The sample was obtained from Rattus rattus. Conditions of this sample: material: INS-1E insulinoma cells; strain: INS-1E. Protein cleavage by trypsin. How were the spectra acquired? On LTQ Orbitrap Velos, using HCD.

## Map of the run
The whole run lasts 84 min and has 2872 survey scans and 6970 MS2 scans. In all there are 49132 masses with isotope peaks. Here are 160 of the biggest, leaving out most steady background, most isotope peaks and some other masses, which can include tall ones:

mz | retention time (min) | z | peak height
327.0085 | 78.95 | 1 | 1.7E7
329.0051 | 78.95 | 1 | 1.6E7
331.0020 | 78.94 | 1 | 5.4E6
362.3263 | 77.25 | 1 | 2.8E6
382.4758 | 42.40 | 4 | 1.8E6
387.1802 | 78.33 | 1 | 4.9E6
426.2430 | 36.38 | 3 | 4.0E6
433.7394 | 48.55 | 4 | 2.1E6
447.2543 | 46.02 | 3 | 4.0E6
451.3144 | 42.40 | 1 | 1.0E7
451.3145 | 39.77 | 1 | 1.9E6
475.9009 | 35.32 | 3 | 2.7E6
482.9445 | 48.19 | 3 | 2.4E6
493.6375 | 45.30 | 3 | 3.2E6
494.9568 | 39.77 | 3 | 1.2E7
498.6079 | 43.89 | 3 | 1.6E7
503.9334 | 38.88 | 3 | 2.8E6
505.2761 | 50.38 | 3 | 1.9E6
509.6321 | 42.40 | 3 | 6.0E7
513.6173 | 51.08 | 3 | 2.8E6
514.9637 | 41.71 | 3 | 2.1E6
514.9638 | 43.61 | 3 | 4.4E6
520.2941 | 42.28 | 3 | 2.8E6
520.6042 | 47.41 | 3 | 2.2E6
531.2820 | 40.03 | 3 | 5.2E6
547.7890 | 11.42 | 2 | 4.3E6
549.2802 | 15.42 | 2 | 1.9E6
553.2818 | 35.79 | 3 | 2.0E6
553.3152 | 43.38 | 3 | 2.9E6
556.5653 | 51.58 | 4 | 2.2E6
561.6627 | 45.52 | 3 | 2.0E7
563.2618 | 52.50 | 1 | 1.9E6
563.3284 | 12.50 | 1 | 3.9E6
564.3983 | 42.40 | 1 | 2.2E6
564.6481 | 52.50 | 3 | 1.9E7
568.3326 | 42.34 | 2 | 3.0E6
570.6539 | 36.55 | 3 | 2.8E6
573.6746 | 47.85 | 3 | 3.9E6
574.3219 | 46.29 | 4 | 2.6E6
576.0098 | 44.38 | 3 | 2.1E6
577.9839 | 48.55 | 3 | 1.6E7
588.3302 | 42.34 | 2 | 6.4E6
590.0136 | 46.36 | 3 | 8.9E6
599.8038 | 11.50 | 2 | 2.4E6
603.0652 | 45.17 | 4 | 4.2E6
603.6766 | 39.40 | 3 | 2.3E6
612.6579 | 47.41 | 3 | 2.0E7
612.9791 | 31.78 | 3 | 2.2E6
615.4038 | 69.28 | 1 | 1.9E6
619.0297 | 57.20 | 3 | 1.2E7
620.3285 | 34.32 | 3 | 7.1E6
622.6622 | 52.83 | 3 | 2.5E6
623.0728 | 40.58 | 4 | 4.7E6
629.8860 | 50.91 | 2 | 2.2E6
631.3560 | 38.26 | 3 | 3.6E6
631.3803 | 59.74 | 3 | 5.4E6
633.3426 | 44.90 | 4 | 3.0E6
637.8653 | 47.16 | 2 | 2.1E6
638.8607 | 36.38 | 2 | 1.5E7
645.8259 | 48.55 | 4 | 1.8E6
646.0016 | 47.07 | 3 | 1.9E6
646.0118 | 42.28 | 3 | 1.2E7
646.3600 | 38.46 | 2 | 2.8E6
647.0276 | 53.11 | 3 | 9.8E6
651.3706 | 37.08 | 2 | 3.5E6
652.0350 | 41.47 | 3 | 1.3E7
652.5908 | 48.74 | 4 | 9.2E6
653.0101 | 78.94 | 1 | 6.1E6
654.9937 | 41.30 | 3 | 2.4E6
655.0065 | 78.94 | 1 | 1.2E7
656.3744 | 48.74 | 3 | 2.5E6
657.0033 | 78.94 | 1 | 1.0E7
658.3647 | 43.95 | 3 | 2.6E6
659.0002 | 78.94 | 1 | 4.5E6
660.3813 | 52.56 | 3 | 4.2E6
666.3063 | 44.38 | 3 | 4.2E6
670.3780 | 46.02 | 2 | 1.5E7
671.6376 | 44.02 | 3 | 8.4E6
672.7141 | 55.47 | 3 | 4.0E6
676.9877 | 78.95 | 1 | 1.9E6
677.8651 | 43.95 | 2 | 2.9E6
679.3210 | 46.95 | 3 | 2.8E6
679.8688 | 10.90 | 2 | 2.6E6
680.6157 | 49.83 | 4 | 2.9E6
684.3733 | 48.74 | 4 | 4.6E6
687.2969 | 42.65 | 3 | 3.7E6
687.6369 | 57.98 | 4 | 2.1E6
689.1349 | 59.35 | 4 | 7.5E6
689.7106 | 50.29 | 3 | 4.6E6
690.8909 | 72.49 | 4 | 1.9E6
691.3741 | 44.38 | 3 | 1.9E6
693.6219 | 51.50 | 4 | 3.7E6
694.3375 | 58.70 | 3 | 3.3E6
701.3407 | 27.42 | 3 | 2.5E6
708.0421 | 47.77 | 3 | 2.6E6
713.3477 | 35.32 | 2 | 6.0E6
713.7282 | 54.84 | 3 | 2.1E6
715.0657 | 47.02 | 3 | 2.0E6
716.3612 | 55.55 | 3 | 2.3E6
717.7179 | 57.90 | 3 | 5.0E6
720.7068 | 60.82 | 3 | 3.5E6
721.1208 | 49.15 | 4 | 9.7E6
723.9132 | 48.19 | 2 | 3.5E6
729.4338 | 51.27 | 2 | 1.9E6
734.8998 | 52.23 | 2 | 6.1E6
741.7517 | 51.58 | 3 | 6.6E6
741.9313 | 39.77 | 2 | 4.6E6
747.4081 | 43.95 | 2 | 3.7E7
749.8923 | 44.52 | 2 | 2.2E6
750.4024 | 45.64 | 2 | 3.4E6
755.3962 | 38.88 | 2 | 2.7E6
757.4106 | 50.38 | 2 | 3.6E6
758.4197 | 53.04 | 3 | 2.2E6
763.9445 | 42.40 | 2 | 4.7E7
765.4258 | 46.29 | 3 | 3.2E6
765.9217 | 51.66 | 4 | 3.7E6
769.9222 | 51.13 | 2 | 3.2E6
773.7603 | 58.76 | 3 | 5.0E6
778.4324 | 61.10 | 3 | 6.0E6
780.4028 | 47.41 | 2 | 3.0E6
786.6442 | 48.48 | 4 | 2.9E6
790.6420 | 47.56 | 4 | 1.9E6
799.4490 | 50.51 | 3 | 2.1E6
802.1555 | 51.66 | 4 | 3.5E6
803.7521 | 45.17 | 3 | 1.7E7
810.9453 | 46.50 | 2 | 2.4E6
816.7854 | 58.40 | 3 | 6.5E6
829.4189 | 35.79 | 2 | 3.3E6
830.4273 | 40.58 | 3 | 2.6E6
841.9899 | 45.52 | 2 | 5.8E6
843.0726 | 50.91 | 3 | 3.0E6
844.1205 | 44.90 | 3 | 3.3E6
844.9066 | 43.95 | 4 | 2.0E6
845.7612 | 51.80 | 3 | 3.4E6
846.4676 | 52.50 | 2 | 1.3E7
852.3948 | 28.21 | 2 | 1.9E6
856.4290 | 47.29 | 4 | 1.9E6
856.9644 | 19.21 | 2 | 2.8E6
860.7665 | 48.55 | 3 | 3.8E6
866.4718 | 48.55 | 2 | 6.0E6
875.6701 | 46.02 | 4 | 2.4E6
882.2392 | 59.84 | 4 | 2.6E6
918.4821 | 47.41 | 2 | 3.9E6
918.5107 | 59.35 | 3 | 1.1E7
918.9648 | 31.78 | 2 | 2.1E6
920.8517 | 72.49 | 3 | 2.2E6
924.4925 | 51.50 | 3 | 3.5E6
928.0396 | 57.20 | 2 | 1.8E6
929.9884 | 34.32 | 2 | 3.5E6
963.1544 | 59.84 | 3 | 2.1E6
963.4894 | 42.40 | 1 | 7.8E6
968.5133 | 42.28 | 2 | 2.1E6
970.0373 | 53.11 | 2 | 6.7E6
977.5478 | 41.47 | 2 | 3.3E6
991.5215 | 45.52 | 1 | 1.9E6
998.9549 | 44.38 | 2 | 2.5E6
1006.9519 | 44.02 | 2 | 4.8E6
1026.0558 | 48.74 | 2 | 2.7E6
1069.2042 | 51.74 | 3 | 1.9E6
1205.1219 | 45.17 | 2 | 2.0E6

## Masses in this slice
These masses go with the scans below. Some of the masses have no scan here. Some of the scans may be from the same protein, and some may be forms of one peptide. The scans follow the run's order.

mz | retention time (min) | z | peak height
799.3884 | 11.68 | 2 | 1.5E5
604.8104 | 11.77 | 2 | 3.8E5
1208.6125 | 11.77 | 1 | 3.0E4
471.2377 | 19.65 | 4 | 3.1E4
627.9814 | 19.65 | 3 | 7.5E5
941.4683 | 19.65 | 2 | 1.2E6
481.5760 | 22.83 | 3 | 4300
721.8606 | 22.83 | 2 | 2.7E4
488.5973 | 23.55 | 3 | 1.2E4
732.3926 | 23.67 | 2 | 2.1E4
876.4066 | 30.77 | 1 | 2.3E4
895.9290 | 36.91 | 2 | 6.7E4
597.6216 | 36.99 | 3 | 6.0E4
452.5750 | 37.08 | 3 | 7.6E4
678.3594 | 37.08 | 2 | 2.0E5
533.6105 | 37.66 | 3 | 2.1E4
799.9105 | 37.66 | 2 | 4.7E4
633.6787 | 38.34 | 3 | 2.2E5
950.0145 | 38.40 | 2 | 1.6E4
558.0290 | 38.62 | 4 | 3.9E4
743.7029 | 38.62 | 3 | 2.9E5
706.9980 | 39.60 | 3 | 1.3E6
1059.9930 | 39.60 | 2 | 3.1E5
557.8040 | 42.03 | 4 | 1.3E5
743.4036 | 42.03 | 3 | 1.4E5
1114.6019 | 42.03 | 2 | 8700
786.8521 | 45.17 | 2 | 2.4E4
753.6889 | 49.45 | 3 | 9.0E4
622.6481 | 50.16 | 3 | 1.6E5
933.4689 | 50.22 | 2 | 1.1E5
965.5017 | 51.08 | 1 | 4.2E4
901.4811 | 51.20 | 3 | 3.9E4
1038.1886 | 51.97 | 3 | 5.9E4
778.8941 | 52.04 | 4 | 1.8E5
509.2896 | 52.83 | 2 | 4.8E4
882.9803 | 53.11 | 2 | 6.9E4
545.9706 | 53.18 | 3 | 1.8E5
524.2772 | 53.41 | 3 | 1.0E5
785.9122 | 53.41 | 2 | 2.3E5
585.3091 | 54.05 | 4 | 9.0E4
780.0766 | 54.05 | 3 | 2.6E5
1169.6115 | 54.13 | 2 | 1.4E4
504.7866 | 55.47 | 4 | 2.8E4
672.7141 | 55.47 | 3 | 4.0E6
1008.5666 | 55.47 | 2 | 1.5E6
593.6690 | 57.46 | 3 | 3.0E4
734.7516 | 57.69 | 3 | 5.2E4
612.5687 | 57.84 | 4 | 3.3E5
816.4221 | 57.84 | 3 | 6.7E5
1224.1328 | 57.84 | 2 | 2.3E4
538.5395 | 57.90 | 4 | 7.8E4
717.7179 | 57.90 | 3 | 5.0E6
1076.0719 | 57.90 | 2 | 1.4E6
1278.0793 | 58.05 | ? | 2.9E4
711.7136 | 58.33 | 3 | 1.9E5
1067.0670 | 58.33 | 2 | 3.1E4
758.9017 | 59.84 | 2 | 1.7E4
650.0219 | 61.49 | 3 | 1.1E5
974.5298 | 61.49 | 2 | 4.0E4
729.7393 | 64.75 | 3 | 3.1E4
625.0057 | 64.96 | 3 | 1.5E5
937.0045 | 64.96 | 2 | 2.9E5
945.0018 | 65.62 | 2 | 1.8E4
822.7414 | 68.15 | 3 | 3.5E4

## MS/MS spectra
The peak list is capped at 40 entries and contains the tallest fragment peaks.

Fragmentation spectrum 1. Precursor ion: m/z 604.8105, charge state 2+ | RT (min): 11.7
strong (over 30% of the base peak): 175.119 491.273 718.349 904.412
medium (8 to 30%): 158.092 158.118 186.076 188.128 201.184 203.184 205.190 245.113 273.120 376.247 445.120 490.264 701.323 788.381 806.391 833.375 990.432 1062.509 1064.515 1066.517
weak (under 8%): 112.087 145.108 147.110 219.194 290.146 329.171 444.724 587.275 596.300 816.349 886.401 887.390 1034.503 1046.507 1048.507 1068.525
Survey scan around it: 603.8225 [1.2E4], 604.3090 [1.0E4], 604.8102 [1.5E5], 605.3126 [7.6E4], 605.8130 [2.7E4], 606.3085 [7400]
Best match: [iTRAQ8plex]-ADNNSLDR (prob. 0.99)
Fragment annotation: 112.087: immonium R-17; 158.092: y1-17; 175.119: y1; 273.120: y2-17; 290.146: y2; 376.247: b1; 490.264: y4; 491.273: b2; 587.275: y5-17; 596.300: parent-17^2+; 701.323: y6-17; 718.349: y6; 788.381: b5-18; 806.391: b5; 816.349: y7-17; 833.375: y7; 1034.503: b7

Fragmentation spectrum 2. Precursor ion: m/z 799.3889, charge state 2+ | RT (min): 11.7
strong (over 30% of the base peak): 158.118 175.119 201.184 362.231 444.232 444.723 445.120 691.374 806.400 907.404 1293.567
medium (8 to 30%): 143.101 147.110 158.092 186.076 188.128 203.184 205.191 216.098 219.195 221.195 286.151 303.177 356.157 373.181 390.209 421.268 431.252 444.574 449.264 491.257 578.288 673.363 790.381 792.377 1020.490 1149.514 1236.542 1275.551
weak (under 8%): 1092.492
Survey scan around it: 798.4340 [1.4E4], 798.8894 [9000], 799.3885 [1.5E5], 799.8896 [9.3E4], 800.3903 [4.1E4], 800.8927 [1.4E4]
Best match: [iTRAQ8plex]-GSGGNDDISTSQR (prob. 0.99)
Fragment annotation: 158.092: y1-17; 175.119: y1; 216.098: SQ internal; 286.151: y2-17; 303.177: y2; 362.231: b1; 373.181: y3-17; 390.209: y3; 421.268: a2; 431.252: b2-18; 449.264: b2; 491.257: y4; 578.288: y5; 673.363: y6-18; 691.374: y6; 790.381: parent-18^2+; 792.377: b6; 806.400: y7; 907.404: b7; 1020.490: b8; 1092.492: y10; 1149.514: y11; 1236.542: y12

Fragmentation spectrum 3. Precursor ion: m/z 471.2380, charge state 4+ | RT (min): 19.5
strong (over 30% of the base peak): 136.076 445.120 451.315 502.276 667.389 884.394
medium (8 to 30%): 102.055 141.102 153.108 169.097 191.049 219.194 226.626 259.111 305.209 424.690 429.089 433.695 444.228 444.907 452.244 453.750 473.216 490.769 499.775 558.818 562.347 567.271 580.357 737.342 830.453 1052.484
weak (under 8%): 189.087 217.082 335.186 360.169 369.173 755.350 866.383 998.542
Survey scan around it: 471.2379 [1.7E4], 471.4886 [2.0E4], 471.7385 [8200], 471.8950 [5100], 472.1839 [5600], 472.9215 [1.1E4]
Best match: [iTRAQ8plex]-M[Oxidation]DSTEPAYSEK[iTRAQ8plex] (prob. 0.99)
Fragment annotation: 102.055: immonium E; 136.076: immonium Y; 141.102: PA-28 internal; 169.097: PA internal; 189.087: ST internal; 217.082: SE internal; 305.209: tag ion; 451.315: y1; 452.244: b1; 490.769: y6-18^2+; 499.775: y6^2+; 562.347: y2-18; 567.271: b2; 580.357: y2; 667.389: y3; 737.342: b4-18; 755.350: b4; 830.453: y4; 866.383: b5-18; 884.394: b5; 998.542: y6; 1052.484: b7

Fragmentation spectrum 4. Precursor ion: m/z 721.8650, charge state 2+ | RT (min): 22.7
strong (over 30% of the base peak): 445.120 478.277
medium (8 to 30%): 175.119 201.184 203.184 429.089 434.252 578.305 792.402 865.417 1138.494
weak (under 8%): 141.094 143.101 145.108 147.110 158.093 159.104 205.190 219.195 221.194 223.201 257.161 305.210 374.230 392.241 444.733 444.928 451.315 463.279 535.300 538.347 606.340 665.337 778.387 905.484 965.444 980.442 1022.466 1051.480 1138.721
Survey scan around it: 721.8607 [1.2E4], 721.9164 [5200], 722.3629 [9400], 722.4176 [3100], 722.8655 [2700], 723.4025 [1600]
Best match: [iTRAQ8plex]-SADSANDGFVR (prob. 0.99)
Fragment annotation: 158.093: y1-17; 175.119: y1; 257.161: y2-17; 305.210: tag ion; 392.241: b1; 463.279: b2; 478.277: y4; 578.305: b3; 665.337: b4; 778.387: y7; 865.417: y8; 965.444: b7; 980.442: y9; 1022.466: b8; 1051.480: y10

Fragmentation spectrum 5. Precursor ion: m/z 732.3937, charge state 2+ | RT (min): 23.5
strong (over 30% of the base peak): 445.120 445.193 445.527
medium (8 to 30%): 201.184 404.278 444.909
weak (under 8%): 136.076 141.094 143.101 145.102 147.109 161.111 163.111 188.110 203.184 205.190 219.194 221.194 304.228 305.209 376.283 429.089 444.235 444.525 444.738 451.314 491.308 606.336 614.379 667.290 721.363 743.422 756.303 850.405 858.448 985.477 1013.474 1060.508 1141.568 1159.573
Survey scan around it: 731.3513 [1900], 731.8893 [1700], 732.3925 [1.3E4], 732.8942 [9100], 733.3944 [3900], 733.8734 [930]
Best match: [iTRAQ8plex]-VSDDEYK[iTRAQ8plex] (prob. 0.90)
Fragment annotation: 136.076: immonium Y; 305.209: tag ion; 376.283: a1; 404.278: b1; 451.314: y1; 491.308: b2; 606.336: b3; 614.379: y2; 721.363: b4; 743.422: y3; 850.405: b5; 858.448: y4; 985.477: a6; 1013.474: b6; 1060.508: y6

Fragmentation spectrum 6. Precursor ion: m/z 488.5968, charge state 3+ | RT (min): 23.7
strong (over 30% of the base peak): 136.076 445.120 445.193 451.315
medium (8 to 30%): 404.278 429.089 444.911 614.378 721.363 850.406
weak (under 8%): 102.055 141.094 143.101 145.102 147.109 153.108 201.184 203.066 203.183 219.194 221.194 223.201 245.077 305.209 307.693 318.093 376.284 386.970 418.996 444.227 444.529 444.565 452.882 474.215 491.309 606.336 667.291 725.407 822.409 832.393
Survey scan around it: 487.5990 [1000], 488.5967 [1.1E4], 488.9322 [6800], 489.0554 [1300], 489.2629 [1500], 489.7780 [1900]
The same neutral mass as scan 5, in a different charge state and at about the same time. The peaks in common include that scan's b1, b2, b3, b4, b5, y1 and y2.
Best match: [iTRAQ8plex]-VSDDEYK[iTRAQ8plex] (prob. 0.99)
Fragment annotation: 102.055: immonium E; 136.076: immonium Y; 203.066: SD internal; 245.077: DE internal; 305.209: tag ion; 307.693: y2^2+; 318.093: SDD internal; 376.284: a1; 404.278: b1; 451.315: y1; 491.309: b2; 606.336: b3; 614.378: y2; 721.363: b4; 725.407: y3-18; 822.409: a5; 832.393: b5-18; 850.406: b5

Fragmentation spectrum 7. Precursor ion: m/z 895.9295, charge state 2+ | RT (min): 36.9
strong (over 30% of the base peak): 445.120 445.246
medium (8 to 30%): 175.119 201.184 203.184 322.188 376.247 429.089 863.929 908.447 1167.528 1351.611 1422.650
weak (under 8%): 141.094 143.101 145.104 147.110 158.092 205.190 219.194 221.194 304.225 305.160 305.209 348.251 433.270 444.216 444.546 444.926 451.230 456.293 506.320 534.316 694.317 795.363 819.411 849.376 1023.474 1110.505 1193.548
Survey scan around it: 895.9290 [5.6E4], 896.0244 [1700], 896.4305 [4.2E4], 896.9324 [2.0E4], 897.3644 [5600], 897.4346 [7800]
Best match: [iTRAQ8plex]-AGTM[Oxidation]SDLTNEEFR (prob. 0.99)
Fragment annotation: 158.092: y1-17; 175.119: y1; 305.160: y2-17; 305.209: tag ion; 322.188: y2; 348.251: a1; 376.247: b1; 433.270: b2; 444.216: DLTN internal; 451.230: y3; 506.320: a3; 534.316: b3; 694.317: y5; 795.363: y6; 819.411: b6-64; 863.929: parent-64^2+; 908.447: y7; 1023.474: y8; 1110.505: y9; 1193.548: y10-64; 1351.611: y12-64

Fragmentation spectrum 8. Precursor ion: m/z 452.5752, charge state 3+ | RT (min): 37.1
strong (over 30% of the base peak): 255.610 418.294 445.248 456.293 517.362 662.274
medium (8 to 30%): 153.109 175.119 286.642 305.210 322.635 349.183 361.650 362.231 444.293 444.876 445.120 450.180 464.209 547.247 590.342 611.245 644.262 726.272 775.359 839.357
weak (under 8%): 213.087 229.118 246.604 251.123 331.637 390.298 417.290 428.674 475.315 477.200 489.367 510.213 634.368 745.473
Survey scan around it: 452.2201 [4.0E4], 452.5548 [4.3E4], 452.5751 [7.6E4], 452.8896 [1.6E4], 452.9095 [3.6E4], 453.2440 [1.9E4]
Best match: [iTRAQ8plex]-LVLDM[Oxidation]DSSR (prob. 0.99)
Fragment annotation: 175.119: y1; 229.118: LD internal; 305.210: tag ion; 349.183: y3; 390.298: a1; 418.294: b1; 464.209: y4; 489.367: a2; 517.362: b2; 547.247: y5-64; 611.245: y5; 662.274: y6-64; 726.272: y6; 745.473: b4; 775.359: y7-64; 839.357: y7

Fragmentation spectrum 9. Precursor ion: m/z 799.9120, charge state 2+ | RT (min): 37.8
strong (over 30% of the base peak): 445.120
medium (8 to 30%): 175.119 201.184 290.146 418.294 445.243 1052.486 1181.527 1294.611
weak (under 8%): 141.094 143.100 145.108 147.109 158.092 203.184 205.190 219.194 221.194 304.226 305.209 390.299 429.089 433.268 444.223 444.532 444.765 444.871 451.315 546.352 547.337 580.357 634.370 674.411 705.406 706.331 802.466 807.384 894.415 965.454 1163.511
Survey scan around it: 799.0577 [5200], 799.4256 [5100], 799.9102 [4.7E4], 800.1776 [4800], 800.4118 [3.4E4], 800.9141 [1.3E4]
Best match: [iTRAQ8plex]-LESASTSSLEDR (prob. 0.99)
Fragment annotation: 158.092: y1-17; 175.119: y1; 290.146: y2; 305.209: tag ion; 390.299: a1; 418.294: b1; 547.337: b2; 634.370: b3; 705.406: b4; 706.331: y6; 807.384: y7; 894.415: y8; 965.454: y9; 1052.486: y10; 1163.511: y11-18; 1181.527: y11

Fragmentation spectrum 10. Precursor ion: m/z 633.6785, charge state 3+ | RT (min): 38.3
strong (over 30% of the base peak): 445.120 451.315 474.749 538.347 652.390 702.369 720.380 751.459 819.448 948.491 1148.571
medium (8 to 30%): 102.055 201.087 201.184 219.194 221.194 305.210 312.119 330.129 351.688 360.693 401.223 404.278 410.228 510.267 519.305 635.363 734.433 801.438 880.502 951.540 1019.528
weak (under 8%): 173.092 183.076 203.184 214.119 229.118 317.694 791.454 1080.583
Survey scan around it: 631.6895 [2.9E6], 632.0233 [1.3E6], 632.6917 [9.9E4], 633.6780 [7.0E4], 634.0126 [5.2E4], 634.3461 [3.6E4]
Best match: [iTRAQ8plex]-VDNSVEAEVNSK[iTRAQ8plex] (prob. 0.99)
Fragment annotation: 102.055: immonium E; 173.092: EA-28 internal; 183.076: EA-18 internal; 201.087: EA internal; 214.119: VN internal; 229.118: VE internal; 305.210: tag ion; 312.119: EAE-18 internal; 317.694: y3-18^2+; 330.129: EAE internal; 404.278: b1; 451.315: y1; 519.305: b2; 538.347: y2; 635.363: y3-17; 652.390: y3; 702.369: b4-18; 720.380: b4; 734.433: y4-17; 751.459: y4; 791.454: a5; 801.438: b5-18; 819.448: b5; 880.502: y5; 948.491: b6; 951.540: y6; 1019.528: b7; 1080.583: y7; 1148.571: b8

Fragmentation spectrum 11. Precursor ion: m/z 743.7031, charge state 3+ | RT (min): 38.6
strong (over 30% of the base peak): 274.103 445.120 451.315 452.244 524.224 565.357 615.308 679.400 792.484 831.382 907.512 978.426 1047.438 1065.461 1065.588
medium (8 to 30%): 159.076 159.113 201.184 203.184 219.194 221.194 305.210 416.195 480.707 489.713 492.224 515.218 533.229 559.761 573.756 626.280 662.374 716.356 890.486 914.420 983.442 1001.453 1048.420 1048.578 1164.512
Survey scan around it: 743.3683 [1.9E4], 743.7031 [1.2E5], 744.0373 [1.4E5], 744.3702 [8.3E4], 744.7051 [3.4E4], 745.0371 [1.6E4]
Best match: [iTRAQ8plex]-M[Oxidation]YTDM[Oxidation]SVSADLNNK[iTRAQ8plex] (prob. 0.99)
Fragment annotation: 159.076: SA internal; 274.103: SAD internal; 305.210: tag ion; 451.315: y1; 452.244: b1; 565.357: y2; 615.308: b2; 662.374: y3-17; 679.400: y3; 716.356: b3; 792.484: y4; 831.382: b4; 890.486: y5-17; 907.512: y5; 914.420: b5-64; 978.426: b5; 1001.453: b6-64; 1047.438: b6-18; 1065.461: b6; 1065.588: y7; 1164.512: b7

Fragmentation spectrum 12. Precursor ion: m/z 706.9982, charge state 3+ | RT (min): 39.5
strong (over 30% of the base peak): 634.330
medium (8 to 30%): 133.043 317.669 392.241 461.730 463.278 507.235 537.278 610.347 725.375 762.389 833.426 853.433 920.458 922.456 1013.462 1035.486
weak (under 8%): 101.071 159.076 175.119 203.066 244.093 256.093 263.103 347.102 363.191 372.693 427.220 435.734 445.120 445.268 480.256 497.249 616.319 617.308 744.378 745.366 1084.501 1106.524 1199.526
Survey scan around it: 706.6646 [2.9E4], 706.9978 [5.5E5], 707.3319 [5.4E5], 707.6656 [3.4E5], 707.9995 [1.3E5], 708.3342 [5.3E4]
Best match: [iTRAQ8plex]-SAFDQC[Carbamidomethyl]ADSAQPGGTFR (prob. 0.99)
Fragment annotation: 101.071: immonium Q; 133.043: immonium C(cam); 159.076: SA internal; 175.119: y1; 203.066: DS internal; 244.093: DQ internal; 263.103: FD internal; 317.669: y6^2+; 347.102: C[Carbamidomethyl]AD internal; 372.693: y7-18^2+; 392.241: b1; 445.268: b2-18; 463.278: b2; 480.256: y4; 537.278: y5; 610.347: b3; 616.319: y6-18; 617.308: y6-17; 634.330: y6; 725.375: b4; 744.378: y7-18; 745.366: y7-17; 762.389: y7; 833.426: y8; 853.433: b5; 920.458: y9; 1013.462: b6; 1035.486: y10; 1084.501: b7; 1106.524: y11; 1199.526: b8

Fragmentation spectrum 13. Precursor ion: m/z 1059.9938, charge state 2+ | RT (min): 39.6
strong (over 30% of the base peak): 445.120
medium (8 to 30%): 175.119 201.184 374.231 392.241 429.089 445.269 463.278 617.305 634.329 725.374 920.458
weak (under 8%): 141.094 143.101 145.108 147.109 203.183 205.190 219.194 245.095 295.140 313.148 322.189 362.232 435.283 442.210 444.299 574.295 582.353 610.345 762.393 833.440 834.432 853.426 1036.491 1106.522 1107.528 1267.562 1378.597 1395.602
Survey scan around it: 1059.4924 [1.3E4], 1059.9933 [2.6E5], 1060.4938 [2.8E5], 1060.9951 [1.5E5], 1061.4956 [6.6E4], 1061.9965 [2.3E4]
The same neutral mass as scan 12, at another charge and at about the same time. The peaks in common include that scan's b4, b5, y1, y6, y7, y8, y9 and y11.
Best match: [iTRAQ8plex]-SAFDQC[Carbamidomethyl]ADSAQPGGTFR (prob. 0.99)
Fragment annotation: 175.119: y1; 313.148: PGGT internal; 322.189: y2; 392.241: b1; 435.283: a2; 445.269: b2-18; 463.278: b2; 582.353: a3; 610.345: b3; 617.305: y6-17; 634.329: y6; 725.374: b4; 762.393: y7; 833.440: y8; 834.432: y8 isotope; 853.426: b5; 920.458: y9; 1106.522: y11; 1107.528: y11 isotope

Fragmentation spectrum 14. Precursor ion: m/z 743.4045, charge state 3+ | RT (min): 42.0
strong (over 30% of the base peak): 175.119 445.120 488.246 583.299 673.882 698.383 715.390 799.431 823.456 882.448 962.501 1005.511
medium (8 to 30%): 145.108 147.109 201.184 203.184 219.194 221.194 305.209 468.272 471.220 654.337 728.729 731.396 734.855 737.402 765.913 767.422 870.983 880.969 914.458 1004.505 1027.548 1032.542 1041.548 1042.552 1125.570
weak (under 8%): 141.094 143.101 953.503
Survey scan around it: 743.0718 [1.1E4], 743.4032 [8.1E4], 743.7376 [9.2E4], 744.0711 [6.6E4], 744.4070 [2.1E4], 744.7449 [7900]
Best match: [iTRAQ8plex]-YDAIDK[iTRAQ8plex]DTPIPTDR (prob. 0.99)
Fragment annotation: 175.119: y1; 305.209: tag ion; 468.272: b1; 471.220: y4-17; 488.246: y4; 583.299: b2; 654.337: b3; 673.882: y9^2+; 698.383: y6; 715.390: b7^2+; 731.396: y10^2+; 737.402: parent-18^3+; 765.913: b8^2+; 767.422: b4; 799.431: y7; 823.456: y12^2+; 870.983: b10^2+; 880.969: y13^2+; 882.448: b5; 914.458: y8; 1027.548: b13^2+

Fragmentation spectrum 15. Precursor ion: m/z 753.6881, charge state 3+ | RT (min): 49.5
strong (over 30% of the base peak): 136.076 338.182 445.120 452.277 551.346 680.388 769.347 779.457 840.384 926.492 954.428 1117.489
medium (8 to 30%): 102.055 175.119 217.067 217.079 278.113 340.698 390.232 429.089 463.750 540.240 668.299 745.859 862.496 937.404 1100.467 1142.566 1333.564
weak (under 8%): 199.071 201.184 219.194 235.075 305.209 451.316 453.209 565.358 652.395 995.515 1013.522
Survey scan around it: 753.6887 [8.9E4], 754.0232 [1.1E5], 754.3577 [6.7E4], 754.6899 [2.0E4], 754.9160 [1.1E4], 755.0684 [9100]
Best match: [iTRAQ8plex]-FVEVM[Oxidation]SEYNATQSDYR (prob. 0.99)
Fragment annotation: 102.055: immonium E; 136.076: immonium Y; 175.119: y1; 199.071: SE-18 internal; 217.067: M[Oxidation]S-18 internal; 217.079: SE internal; 235.075: M[Oxidation]S internal; 278.113: YN internal; 305.209: tag ion; 338.182: y2; 452.277: b1; 453.209: y3; 540.240: y4; 551.346: b2; 652.395: a3; 668.299: y5; 680.388: b3; 769.347: y6; 779.457: b4; 840.384: y7; 862.496: b5-64; 926.492: b5; 937.404: y8-17; 954.428: y8; 995.515: b6-18; 1013.522: b6; 1100.467: y9-17; 1117.489: y9; 1142.566: b7; 1333.564: y11

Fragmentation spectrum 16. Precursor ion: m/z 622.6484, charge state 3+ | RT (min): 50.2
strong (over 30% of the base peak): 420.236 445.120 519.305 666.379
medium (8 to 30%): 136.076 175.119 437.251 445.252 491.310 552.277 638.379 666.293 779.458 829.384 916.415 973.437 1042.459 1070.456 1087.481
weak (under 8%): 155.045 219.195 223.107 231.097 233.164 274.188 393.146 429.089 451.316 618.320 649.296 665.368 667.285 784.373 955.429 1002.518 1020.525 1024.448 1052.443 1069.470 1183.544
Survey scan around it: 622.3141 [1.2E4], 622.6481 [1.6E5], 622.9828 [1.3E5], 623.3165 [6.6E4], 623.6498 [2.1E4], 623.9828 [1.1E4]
Best match: [iTRAQ8plex]-DVFLNGSYNDYVR (prob. 0.99)
Fragment annotation: 136.076: immonium Y; 175.119: y1; 274.188: y2; 393.146: YND internal; 420.236: b1; 437.251: y3; 491.310: a2; 519.305: b2; 552.277: y4; 638.379: a3; 649.296: y5-17; 666.379: b3; 779.458: b4; 829.384: y6; 916.415: y7; 955.429: y8-18; 973.437: y8; 1020.525: b7-17; 1069.470: y9-18; 1070.456: y9-17; 1087.481: y9; 1183.544: y10-17

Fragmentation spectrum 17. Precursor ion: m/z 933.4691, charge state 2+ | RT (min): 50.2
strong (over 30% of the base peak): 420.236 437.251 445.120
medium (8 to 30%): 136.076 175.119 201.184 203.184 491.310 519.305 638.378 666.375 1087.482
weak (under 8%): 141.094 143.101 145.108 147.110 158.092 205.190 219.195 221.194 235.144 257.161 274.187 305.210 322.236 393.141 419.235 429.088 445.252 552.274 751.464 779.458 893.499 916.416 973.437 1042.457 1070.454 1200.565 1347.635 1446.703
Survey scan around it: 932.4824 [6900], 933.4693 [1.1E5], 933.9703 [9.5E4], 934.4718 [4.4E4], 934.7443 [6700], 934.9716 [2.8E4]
Same neutral mass as scan 16, in a different charge state and at about the same time. Recurring here: scan 16's b4, y1, y2, y3, y4, y7, y8 and y9.
Best match: [iTRAQ8plex]-DVFLNGSYNDYVR (prob. 0.99)
Fragment annotation: 136.076: immonium Y; 158.092: y1-17; 175.119: y1; 257.161: y2-17; 274.187: y2; 305.210: tag ion; 393.141: YND internal; 419.235: y3-18; 420.236: b1; 437.251: y3; 491.310: a2; 519.305: b2; 552.274: y4; 638.378: a3; 666.375: b3; 751.464: a4; 779.458: b4; 893.499: b5; 916.416: y7; 973.437: y8; 1070.454: y9-17; 1087.482: y9; 1200.565: y10; 1347.635: y11; 1446.703: y12

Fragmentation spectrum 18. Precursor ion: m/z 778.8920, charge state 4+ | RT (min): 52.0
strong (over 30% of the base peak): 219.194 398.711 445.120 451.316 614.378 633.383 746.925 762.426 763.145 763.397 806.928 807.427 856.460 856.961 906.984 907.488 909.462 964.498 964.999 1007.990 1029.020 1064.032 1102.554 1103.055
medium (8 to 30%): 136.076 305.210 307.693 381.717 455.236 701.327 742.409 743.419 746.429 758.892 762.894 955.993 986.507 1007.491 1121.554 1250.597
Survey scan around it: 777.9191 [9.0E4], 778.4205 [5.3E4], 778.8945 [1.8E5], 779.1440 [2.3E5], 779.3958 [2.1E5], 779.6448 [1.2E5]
Best match: [Acetyl]-ASK[iTRAQ8plex]EM[Oxidation]FEDTVEERVINEEYK[iTRAQ8plex] (prob. 0.99)
Fragment annotation: 136.076: immonium Y; 305.210: tag ion; 307.693: y2^2+; 381.717: b4^2+; 451.316: y1; 455.236: b5^2+; 614.378: y2; 633.383: b3; 701.327: b9^2+; 742.409: y9^2+; 743.419: y3; 762.426: b4; 762.894: parent-64^4+; 763.145: parent-64^4+ isotope; 763.397: parent-64^4+ 2nd isotope; 806.928: y10^2+; 807.427: y10^2+ isotope; 856.460: y11^2+; 856.961: y11^2+ isotope; 906.984: y12^2+; 907.488: y12^2+ isotope; 909.462: b5; 955.993: y13-17^2+; 964.498: y13^2+; 964.999: y13^2+ isotope; 986.507: y5; 1007.491: b14^2+; 1007.990: b14^2+ isotope; 1029.020: y14^2+; 1064.032: b15^2+; 1102.554: y15^2+; 1103.055: y15^2+ isotope

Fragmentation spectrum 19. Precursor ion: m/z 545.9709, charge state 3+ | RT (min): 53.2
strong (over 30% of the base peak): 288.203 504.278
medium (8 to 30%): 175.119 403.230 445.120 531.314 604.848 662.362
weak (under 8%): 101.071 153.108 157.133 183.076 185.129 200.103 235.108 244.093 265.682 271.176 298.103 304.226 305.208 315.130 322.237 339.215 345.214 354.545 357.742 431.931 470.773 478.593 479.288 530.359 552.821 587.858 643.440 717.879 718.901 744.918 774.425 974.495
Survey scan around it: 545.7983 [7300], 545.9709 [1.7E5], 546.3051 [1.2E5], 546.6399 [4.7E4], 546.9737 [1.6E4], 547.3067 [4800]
Best match: unidentified

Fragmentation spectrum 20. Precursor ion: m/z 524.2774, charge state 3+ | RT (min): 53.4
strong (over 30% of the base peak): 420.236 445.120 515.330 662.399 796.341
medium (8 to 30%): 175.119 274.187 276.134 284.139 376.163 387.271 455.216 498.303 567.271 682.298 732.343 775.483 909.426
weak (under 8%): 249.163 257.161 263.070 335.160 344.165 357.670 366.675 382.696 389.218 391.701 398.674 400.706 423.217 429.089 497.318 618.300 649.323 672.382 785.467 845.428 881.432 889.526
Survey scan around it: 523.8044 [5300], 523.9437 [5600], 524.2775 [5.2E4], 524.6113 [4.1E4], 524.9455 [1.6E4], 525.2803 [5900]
Best match: [iTRAQ8plex]-DM[Oxidation]DNLFQLVR (prob. 0.99)
Fragment annotation: 175.119: y1; 257.161: y2-17; 263.070: M[Oxidation]D internal; 274.187: y2; 276.134: FQ internal; 387.271: y3; 389.218: LFQ internal; 420.236: b1; 497.318: y4-18; 498.303: y4-17; 515.330: y4; 567.271: b2; 618.300: b3-64; 662.399: y5; 682.298: b3; 732.343: b4-64; 775.483: y6; 796.341: b4; 845.428: b5-64; 881.432: a5; 889.526: y7; 909.426: b5

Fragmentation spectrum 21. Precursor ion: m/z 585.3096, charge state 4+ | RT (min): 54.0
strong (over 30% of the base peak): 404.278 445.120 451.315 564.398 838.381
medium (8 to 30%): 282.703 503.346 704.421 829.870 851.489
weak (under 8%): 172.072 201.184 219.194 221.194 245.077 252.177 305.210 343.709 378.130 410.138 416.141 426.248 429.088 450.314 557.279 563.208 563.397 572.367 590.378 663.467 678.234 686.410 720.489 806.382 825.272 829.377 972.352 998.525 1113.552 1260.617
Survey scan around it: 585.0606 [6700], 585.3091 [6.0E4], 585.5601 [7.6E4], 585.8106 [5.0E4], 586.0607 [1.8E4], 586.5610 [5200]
Best match: [iTRAQ8plex]-VVSNFM[Oxidation]DFDENGVLK[iTRAQ8plex] (prob. 0.99)
Fragment annotation: 172.072: NG internal; 245.077: DE internal; 282.703: y2^2+; 305.210: tag ion; 378.130: DFD internal; 404.278: b1; 410.138: FM[Oxidation]D internal; 416.141: DENG internal; 451.315: y1; 503.346: b2; 564.398: y2; 572.367: b3-18; 590.378: b3; 663.467: y3; 686.410: b4-18; 704.421: b4; 720.489: y4; 851.489: b5; 998.525: b6; 1113.552: b7; 1260.617: b8

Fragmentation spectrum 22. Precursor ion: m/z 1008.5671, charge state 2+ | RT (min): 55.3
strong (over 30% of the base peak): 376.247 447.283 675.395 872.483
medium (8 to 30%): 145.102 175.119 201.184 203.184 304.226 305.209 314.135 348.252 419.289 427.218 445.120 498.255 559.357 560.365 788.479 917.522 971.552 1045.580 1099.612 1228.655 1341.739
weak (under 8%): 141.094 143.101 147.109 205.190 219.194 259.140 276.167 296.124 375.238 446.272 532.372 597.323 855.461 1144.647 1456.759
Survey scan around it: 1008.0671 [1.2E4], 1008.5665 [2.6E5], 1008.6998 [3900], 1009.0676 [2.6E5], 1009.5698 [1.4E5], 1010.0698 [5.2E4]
Best match: [iTRAQ8plex]-AALDLEQVPSELAVTR (prob. 0.99)
Fragment annotation: 175.119: y1; 259.140: y2-17; 276.167: y2; 296.124: PSE-18 internal; 305.209: tag ion; 314.135: PSE internal; 348.252: a1; 375.238: y3; 376.247: b1; 419.289: a2; 427.218: PSEL internal; 446.272: y4; 447.283: b2; 498.255: PSELA internal; 532.372: a3; 559.357: y5; 560.365: b3; 597.323: PSELAV internal; 675.395: b4; 788.479: b5; 855.461: y8-17; 872.483: y8; 917.522: b6; 971.552: y9; 1045.580: b7; 1099.612: y10; 1144.647: b8; 1228.655: y11; 1341.739: y12; 1456.759: y13

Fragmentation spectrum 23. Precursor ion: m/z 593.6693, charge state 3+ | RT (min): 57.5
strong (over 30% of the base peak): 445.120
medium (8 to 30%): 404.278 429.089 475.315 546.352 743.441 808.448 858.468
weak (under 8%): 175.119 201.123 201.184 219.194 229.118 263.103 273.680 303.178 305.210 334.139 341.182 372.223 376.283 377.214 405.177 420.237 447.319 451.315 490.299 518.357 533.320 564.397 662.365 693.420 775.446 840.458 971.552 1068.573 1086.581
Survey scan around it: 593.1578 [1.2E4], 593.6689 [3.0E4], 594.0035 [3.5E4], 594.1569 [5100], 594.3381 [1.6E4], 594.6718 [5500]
Best match: [iTRAQ8plex]-VAAFDLDGT[Dehydrated]LITTR (prob. 0.85)
Fragment annotation: 175.119: y1; 201.123: DL-28 internal; 229.118: DL internal; 263.103: FD internal; 305.210: tag ion; 334.139: AFD internal; 372.223: y7^2+; 376.283: a1; 377.214: y3; 404.278: b1; 405.177: AAFD internal; 447.319: a2; 475.315: b2; 490.299: y4; 518.357: a3; 546.352: b3; 693.420: b4; 743.441: y7; 808.448: b5; 840.458: y8-18; 858.468: y8; 971.552: y9; 1068.573: y10-18; 1086.581: y10

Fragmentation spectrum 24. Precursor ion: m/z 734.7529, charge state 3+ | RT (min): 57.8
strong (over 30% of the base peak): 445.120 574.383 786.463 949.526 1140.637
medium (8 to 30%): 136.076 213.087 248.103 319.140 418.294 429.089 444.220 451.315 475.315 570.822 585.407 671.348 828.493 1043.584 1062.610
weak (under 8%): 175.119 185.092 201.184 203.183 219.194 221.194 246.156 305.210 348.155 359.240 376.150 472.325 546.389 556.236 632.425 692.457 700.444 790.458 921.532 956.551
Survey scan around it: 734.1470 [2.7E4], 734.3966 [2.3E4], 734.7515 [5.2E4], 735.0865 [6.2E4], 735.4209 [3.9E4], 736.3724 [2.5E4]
Best match: [iTRAQ8plex]-LGVPDYIPSQQDILLAR (prob. 0.99)
Fragment annotation: 136.076: immonium Y; 175.119: y1; 185.092: PS internal; 213.087: PD internal; 246.156: y2; 305.210: tag ion; 359.240: y3; 376.150: PDY internal; 418.294: b1; 472.325: y4; 475.315: b2; 546.389: a3; 556.236: PSQQD internal; 570.822: y10^2+; 574.383: b3; 585.407: y5; 786.463: b5; 828.493: y7; 921.532: a6; 949.526: b6; 956.551: y8; 1043.584: y9; 1062.610: b7; 1140.637: y10

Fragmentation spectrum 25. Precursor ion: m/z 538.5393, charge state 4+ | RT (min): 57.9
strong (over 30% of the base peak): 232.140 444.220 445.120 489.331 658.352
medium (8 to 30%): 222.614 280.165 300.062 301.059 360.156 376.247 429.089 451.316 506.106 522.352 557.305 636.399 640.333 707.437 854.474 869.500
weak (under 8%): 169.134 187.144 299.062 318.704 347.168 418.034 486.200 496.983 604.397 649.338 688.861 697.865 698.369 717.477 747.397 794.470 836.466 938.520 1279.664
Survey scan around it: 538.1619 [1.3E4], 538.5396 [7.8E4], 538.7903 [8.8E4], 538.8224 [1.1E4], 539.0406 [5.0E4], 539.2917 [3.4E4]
Best match: [iTRAQ8plex]-AIFASGSPFDPVTLPDGR (prob. 0.99)
Fragment annotation: 222.614: y4^2+; 232.140: y2; 347.168: y3; 360.156: PFD internal; 376.247: b1; 444.220: y4; 489.331: b2; 557.305: y5; 636.399: b3; 640.333: y6-18; 658.352: y6; 707.437: b4; 794.470: b5; 836.466: y8-18; 854.474: y8; 938.520: b7; 1279.664: b10-18

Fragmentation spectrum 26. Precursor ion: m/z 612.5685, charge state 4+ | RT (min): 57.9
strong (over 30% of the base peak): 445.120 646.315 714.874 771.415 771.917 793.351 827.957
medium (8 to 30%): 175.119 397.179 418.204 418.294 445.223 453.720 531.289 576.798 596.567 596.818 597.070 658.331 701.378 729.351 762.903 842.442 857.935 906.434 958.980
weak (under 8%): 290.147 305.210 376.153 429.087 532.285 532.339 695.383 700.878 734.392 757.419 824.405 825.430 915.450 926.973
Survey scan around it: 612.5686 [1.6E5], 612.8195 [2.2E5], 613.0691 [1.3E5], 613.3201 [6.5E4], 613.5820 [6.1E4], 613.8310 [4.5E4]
Best match: [iTRAQ8plex]-LNSDFDRYLLLM[Oxidation]DLQDR (prob. 0.99)
Fragment annotation: 175.119: y1; 290.147: y2; 305.210: tag ion; 376.153: LM[Oxidation]D internal; 397.179: y6^2+; 418.204: y3; 418.294: b1; 453.720: y7^2+; 531.289: y4; 532.285: y4 isotope; 532.339: b2; 576.798: b7^2+; 596.567: parent-64^4+; 596.818: parent-64^4+ isotope; 597.070: parent-64^4+ 2nd isotope; 646.315: y5; 658.331: b8^2+; 714.874: b9^2+; 729.351: y6-64; 734.392: b4; 762.903: b10-17^2+; 771.415: b10^2+; 771.917: b10^2+ isotope; 793.351: y6; 827.957: b11^2+; 842.442: y7-64; 906.434: y7; 958.980: b13^2+

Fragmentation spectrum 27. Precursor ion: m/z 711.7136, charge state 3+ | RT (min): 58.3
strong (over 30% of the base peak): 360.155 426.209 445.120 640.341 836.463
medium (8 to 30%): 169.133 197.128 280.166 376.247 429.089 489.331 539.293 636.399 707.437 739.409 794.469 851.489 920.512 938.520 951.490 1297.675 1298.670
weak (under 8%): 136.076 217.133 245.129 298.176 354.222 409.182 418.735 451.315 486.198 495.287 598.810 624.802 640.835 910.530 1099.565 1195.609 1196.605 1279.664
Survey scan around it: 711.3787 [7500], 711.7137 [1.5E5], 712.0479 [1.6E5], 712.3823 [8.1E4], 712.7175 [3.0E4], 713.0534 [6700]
Against scan 25, this peptide measures about 18.01 Da lighter. Shared peaks include scan 25's b1, b2, b3, b4, b5 and b7. Moved by the same mass: scan 25's y4 to 426.209, y5 to 539.293, y6 to 640.341, y8 to 836.463.
Best match: [iTRAQ8plex]-AIFASGSPFDPVTLPD[Dehydrated]GR (prob. 0.85)
Fragment annotation: 169.133: PV-28 internal; 197.128: PV internal; 217.133: PF-28 internal; 245.129: PF internal; 280.166: PVT-18 internal; 298.176: PVT internal; 360.155: PFD internal; 376.247: b1; 409.182: y4-17; 418.735: y8^2+; 426.209: y4; 489.331: b2; 539.293: y5; 636.399: b3; 640.341: y6; 707.437: b4; 739.409: y7; 794.469: b5; 836.463: y8; 851.489: b6; 910.530: a7; 920.512: b7-18; 938.520: b7; 951.490: y9; 1195.609: y11; 1196.605: y11 isotope; 1279.664: b10-18; 1297.675: b10; 1298.670: b10 isotope

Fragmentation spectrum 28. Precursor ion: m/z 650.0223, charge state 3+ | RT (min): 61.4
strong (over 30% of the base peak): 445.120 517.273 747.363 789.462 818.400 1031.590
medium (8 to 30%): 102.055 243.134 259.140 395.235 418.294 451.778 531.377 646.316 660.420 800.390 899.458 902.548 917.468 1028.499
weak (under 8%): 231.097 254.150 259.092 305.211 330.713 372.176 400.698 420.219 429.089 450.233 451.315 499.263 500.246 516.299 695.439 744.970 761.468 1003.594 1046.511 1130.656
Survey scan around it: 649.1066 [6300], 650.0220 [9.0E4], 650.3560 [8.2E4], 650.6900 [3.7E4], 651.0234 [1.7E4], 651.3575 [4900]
Best match: [iTRAQ8plex]-LLEELEVATEPTGSR (prob. 0.99)
Fragment annotation: 102.055: immonium E; 231.097: TE internal; 243.134: LE internal; 259.092: EE internal; 259.140: y5^2+; 305.211: tag ion; 372.176: LEE internal; 400.698: y8-18^2+; 418.294: b1; 420.219: y4; 450.233: y9-18^2+; 499.263: y5-18; 500.246: y5-17; 517.273: y5; 531.377: b2; 646.316: y6; 660.420: b3; 747.363: y7; 761.468: a4; 789.462: b4; 800.390: y8-18; 818.400: y8; 899.458: y9-18; 902.548: b5; 917.468: y9; 1003.594: a6; 1028.499: y10-18; 1031.590: b6; 1046.511: y10; 1130.656: b7

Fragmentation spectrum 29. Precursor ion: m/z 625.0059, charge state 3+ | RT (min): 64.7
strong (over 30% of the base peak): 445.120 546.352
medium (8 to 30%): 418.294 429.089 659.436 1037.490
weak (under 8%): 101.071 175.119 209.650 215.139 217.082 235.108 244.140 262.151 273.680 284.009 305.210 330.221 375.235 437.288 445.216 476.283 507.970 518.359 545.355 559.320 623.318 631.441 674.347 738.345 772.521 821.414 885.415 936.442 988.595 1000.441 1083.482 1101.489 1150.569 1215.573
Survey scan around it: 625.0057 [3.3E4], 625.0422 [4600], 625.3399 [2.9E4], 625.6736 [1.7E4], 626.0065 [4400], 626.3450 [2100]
Best match: [iTRAQ8plex]-LQIITDFDM[Oxidation]TLSR (prob. 0.99)
Fragment annotation: 101.071: immonium Q; 175.119: y1; 215.139: IT internal; 217.082: TD internal; 244.140: y2-18; 262.151: y2; 305.210: tag ion; 375.235: y3; 418.294: b1; 476.283: y4; 518.359: a2; 546.352: b2; 559.320: y5-64; 623.318: y5; 631.441: a3; 659.436: b3; 674.347: y6-64; 738.345: y6; 772.521: b4; 821.414: y7-64; 885.415: y7; 936.442: y8-64; 988.595: b6; 1000.441: y8; 1037.490: y9-64; 1083.482: y9-18; 1101.489: y9; 1150.569: y10-64

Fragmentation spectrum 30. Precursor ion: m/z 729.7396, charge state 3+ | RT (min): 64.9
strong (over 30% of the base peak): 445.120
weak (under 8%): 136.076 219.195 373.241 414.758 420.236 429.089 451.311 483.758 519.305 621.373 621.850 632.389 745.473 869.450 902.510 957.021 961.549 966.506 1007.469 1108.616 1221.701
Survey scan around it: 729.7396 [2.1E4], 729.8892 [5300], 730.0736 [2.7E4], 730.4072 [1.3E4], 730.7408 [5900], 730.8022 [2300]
Best match: [iTRAQ8plex]-DVLLTDFLPTM[Oxidation]AVYIR (prob. 0.99)
Fragment annotation: 136.076: immonium Y; 420.236: b1; 483.758: y8^2+; 519.305: b2; 621.373: y5; 632.389: b3; 745.473: b4; 869.450: y7; 902.510: y8-64; 961.549: b6; 966.506: y8; 1108.616: b7; 1221.701: b8

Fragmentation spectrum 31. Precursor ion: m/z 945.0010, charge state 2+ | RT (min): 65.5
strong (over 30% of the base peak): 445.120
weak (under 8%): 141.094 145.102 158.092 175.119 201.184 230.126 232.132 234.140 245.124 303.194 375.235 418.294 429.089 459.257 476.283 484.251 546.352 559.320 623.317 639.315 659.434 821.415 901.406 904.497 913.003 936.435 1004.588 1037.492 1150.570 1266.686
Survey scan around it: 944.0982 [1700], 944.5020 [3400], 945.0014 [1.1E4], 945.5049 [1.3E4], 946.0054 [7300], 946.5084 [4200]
Best match: [iTRAQ8plex]-LQIITDFDM[Dioxidation]TLSR (prob. 0.40)
Fragment annotation: 158.092: y1-17; 175.119: y1; 245.124: y2-17; 375.235: y3; 418.294: b1; 459.257: y4-17; 476.283: y4; 546.352: b2; 639.315: y5; 659.434: b3; 901.406: y7

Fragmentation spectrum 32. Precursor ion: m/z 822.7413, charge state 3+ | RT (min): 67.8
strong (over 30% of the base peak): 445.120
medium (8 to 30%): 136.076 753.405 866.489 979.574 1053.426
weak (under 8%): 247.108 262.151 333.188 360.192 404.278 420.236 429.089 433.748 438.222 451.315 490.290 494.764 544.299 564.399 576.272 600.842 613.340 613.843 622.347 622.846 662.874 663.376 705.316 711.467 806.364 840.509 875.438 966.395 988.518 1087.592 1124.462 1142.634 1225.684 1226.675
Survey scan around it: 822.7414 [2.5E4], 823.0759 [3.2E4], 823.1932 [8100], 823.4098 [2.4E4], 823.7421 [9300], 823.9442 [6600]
Best match: [iTRAQ8plex]-VFSDIIYTVASC[Carbamidomethyl]TENEASR (prob. 0.99)
Fragment annotation: 136.076: immonium Y; 262.151: y2; 333.188: y3; 404.278: b1; 576.272: y5; 705.316: y6; 753.405: b4; 806.364: y7; 866.489: b5; 966.395: y8; 979.574: b6; 1053.426: y9; 1124.462: y10; 1142.634: b7; 1225.684: b8-18; 1226.675: b8-18 isotope

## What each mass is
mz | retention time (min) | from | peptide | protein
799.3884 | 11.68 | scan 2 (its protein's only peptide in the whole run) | [iTRAQ8plex]-GSGGNDDISTSQR | Cenpc (rests on one peptide)
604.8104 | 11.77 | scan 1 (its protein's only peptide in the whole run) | [iTRAQ8plex]-ADNNSLDR | Tmem168 (rests on one peptide)
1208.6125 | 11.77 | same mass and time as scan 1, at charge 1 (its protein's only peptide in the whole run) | [iTRAQ8plex]-ADNNSLDR | Tmem168 (rests on one peptide)
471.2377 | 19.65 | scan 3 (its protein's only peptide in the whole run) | [iTRAQ8plex]-M[Oxidation]DSTEPAYSEK[iTRAQ8plex] | Eef1a2 (rests on one peptide)
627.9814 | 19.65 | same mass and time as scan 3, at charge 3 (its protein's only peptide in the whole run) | [iTRAQ8plex]-M[Oxidation]DSTEPAYSEK[iTRAQ8plex] | Eef1a2 (rests on one peptide)
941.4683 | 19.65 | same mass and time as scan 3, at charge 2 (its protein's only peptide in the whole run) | [iTRAQ8plex]-M[Oxidation]DSTEPAYSEK[iTRAQ8plex] | Eef1a2 (rests on one peptide)
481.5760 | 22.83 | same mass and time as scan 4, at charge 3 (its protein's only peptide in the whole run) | [iTRAQ8plex]-SADSANDGFVR | Hnrnpf (rests on one peptide)
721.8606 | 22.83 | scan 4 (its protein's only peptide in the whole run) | [iTRAQ8plex]-SADSANDGFVR | Hnrnpf (rests on one peptide)
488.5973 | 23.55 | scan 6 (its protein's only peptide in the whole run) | [iTRAQ8plex]-VSDDEYK[iTRAQ8plex] | Cnnm3 (rests on one peptide)
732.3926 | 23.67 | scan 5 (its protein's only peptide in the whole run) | [iTRAQ8plex]-VSDDEYK[iTRAQ8plex] | Cnnm3 (rests on one peptide)
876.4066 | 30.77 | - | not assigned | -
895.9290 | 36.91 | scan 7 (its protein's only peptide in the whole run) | [iTRAQ8plex]-AGTM[Oxidation]SDLTNEEFR | C7h8orf33 (rests on one peptide)
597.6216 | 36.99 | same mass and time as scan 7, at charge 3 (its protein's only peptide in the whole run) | [iTRAQ8plex]-AGTM[Oxidation]SDLTNEEFR | C7h8orf33 (rests on one peptide)
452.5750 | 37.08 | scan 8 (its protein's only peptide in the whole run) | [iTRAQ8plex]-LVLDM[Oxidation]DSSR | Arhgap44 (rests on one peptide)
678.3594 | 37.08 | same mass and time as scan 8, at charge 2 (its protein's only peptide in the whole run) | [iTRAQ8plex]-LVLDM[Oxidation]DSSR | Arhgap44 (rests on one peptide)
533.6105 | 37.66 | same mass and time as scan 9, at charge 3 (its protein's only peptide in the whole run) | [iTRAQ8plex]-LESASTSSLEDR | Cwc25 (rests on one peptide)
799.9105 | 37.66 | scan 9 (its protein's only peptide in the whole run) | [iTRAQ8plex]-LESASTSSLEDR | Cwc25 (rests on one peptide)
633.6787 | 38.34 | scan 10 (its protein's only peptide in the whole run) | [iTRAQ8plex]-VDNSVEAEVNSK[iTRAQ8plex] | Gprasp1 (rests on one peptide)
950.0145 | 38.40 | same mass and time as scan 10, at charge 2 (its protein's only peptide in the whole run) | [iTRAQ8plex]-VDNSVEAEVNSK[iTRAQ8plex] | Gprasp1 (rests on one peptide)
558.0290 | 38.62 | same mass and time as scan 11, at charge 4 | [iTRAQ8plex]-M[Oxidation]YTDM[Oxidation]SVSADLNNK[iTRAQ8plex] | Cul2
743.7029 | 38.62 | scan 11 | [iTRAQ8plex]-M[Oxidation]YTDM[Oxidation]SVSADLNNK[iTRAQ8plex] | Cul2
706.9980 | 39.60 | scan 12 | [iTRAQ8plex]-SAFDQC[Carbamidomethyl]ADSAQPGGTFR | Ube3c
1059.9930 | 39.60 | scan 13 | [iTRAQ8plex]-SAFDQC[Carbamidomethyl]ADSAQPGGTFR | Ube3c
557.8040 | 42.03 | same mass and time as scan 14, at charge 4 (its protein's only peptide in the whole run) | [iTRAQ8plex]-YDAIDK[iTRAQ8plex]DTPIPTDR | Tbck (rests on one peptide)
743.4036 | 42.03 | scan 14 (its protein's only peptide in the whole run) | [iTRAQ8plex]-YDAIDK[iTRAQ8plex]DTPIPTDR | Tbck (rests on one peptide)
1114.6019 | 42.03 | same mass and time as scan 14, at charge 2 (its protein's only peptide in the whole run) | [iTRAQ8plex]-YDAIDK[iTRAQ8plex]DTPIPTDR | Tbck (rests on one peptide)
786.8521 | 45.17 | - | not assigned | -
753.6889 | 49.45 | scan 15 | [iTRAQ8plex]-FVEVM[Oxidation]SEYNATQSDYR | Stx1a
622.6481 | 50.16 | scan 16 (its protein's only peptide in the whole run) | [iTRAQ8plex]-DVFLNGSYNDYVR | Ythdc1 (rests on one peptide)
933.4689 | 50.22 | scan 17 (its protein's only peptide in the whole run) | [iTRAQ8plex]-DVFLNGSYNDYVR | Ythdc1 (rests on one peptide)
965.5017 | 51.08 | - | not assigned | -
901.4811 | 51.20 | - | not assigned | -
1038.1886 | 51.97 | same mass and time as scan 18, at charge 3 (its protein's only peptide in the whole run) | [Acetyl]-ASK[iTRAQ8plex]EM[Oxidation]FEDTVEERVINEEYK[iTRAQ8plex] | Rbbp7 (rests on one peptide)
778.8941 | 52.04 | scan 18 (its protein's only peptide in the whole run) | [Acetyl]-ASK[iTRAQ8plex]EM[Oxidation]FEDTVEERVINEEYK[iTRAQ8plex] | Rbbp7 (rests on one peptide)
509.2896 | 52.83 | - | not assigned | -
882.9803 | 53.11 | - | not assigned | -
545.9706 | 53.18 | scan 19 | not assigned | -
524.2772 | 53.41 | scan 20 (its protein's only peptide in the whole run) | [iTRAQ8plex]-DM[Oxidation]DNLFQLVR | Naxd (rests on one peptide)
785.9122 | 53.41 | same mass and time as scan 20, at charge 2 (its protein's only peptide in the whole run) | [iTRAQ8plex]-DM[Oxidation]DNLFQLVR | Naxd (rests on one peptide)
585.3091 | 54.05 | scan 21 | [iTRAQ8plex]-VVSNFM[Oxidation]DFDENGVLK[iTRAQ8plex] | Nt5c3a
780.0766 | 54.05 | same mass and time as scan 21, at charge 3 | [iTRAQ8plex]-VVSNFM[Oxidation]DFDENGVLK[iTRAQ8plex] | Nt5c3a
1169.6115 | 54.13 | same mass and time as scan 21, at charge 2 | [iTRAQ8plex]-VVSNFM[Oxidation]DFDENGVLK[iTRAQ8plex] | Nt5c3a
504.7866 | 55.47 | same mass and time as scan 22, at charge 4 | [iTRAQ8plex]-AALDLEQVPSELAVTR | Lrpprc
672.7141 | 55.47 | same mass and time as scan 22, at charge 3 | [iTRAQ8plex]-AALDLEQVPSELAVTR | Lrpprc
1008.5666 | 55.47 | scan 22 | [iTRAQ8plex]-AALDLEQVPSELAVTR | Lrpprc
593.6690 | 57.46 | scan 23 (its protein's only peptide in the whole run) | [iTRAQ8plex]-VAAFDLDGT[Dehydrated]LITTR | Pnkp (rests on one peptide)
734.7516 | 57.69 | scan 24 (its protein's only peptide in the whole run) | [iTRAQ8plex]-LGVPDYIPSQQDILLAR | Gna13 (rests on one peptide)
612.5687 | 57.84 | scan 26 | [iTRAQ8plex]-LNSDFDRYLLLM[Oxidation]DLQDR | Me1
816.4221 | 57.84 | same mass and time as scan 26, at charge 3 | [iTRAQ8plex]-LNSDFDRYLLLM[Oxidation]DLQDR | Me1
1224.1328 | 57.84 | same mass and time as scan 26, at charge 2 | [iTRAQ8plex]-LNSDFDRYLLLM[Oxidation]DLQDR | Me1
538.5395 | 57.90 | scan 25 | [iTRAQ8plex]-AIFASGSPFDPVTLPDGR | Me1
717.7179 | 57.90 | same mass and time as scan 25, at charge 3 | [iTRAQ8plex]-AIFASGSPFDPVTLPDGR | Me1
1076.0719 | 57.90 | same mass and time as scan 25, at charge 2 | [iTRAQ8plex]-AIFASGSPFDPVTLPDGR | Me1
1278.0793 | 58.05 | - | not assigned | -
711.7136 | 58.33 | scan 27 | [iTRAQ8plex]-AIFASGSPFDPVTLPD[Dehydrated]GR | Me1
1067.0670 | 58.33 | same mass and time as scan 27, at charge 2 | [iTRAQ8plex]-AIFASGSPFDPVTLPD[Dehydrated]GR | Me1
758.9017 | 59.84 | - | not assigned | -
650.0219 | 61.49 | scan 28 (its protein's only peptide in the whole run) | [iTRAQ8plex]-LLEELEVATEPTGSR | Igbp1 (rests on one peptide)
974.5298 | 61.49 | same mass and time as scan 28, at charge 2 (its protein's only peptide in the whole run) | [iTRAQ8plex]-LLEELEVATEPTGSR | Igbp1 (rests on one peptide)
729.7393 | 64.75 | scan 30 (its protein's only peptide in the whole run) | [iTRAQ8plex]-DVLLTDFLPTM[Oxidation]AVYIR | Dhrs7b (rests on one peptide)
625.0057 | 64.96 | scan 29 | [iTRAQ8plex]-LQIITDFDM[Oxidation]TLSR | Nt5c3a
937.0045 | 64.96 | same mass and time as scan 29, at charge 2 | [iTRAQ8plex]-LQIITDFDM[Oxidation]TLSR | Nt5c3a
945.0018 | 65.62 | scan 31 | [iTRAQ8plex]-LQIITDFDM[Dioxidation]TLSR (only a guess) | Nt5c3a, if the peptide is right
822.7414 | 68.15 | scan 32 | [iTRAQ8plex]-VFSDIIYTVASC[Carbamidomethyl]TENEASR | Thoc2

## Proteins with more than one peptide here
- Scans 21 and 29: 2 peptides of 5'-nucleotidase (Nt5c3a, A6K120, Rattus norvegicus). These scans cover residues 78-90 and 221-235 of its 331 residues. Scan 31 may belong here too.
- Scans 25, 26 and 27: 2 peptides of NADP-dependent malic enzyme (Me1, P13697, Rattus norvegicus). These scans cover residues 65-81 and 428-445 of its 572 residues.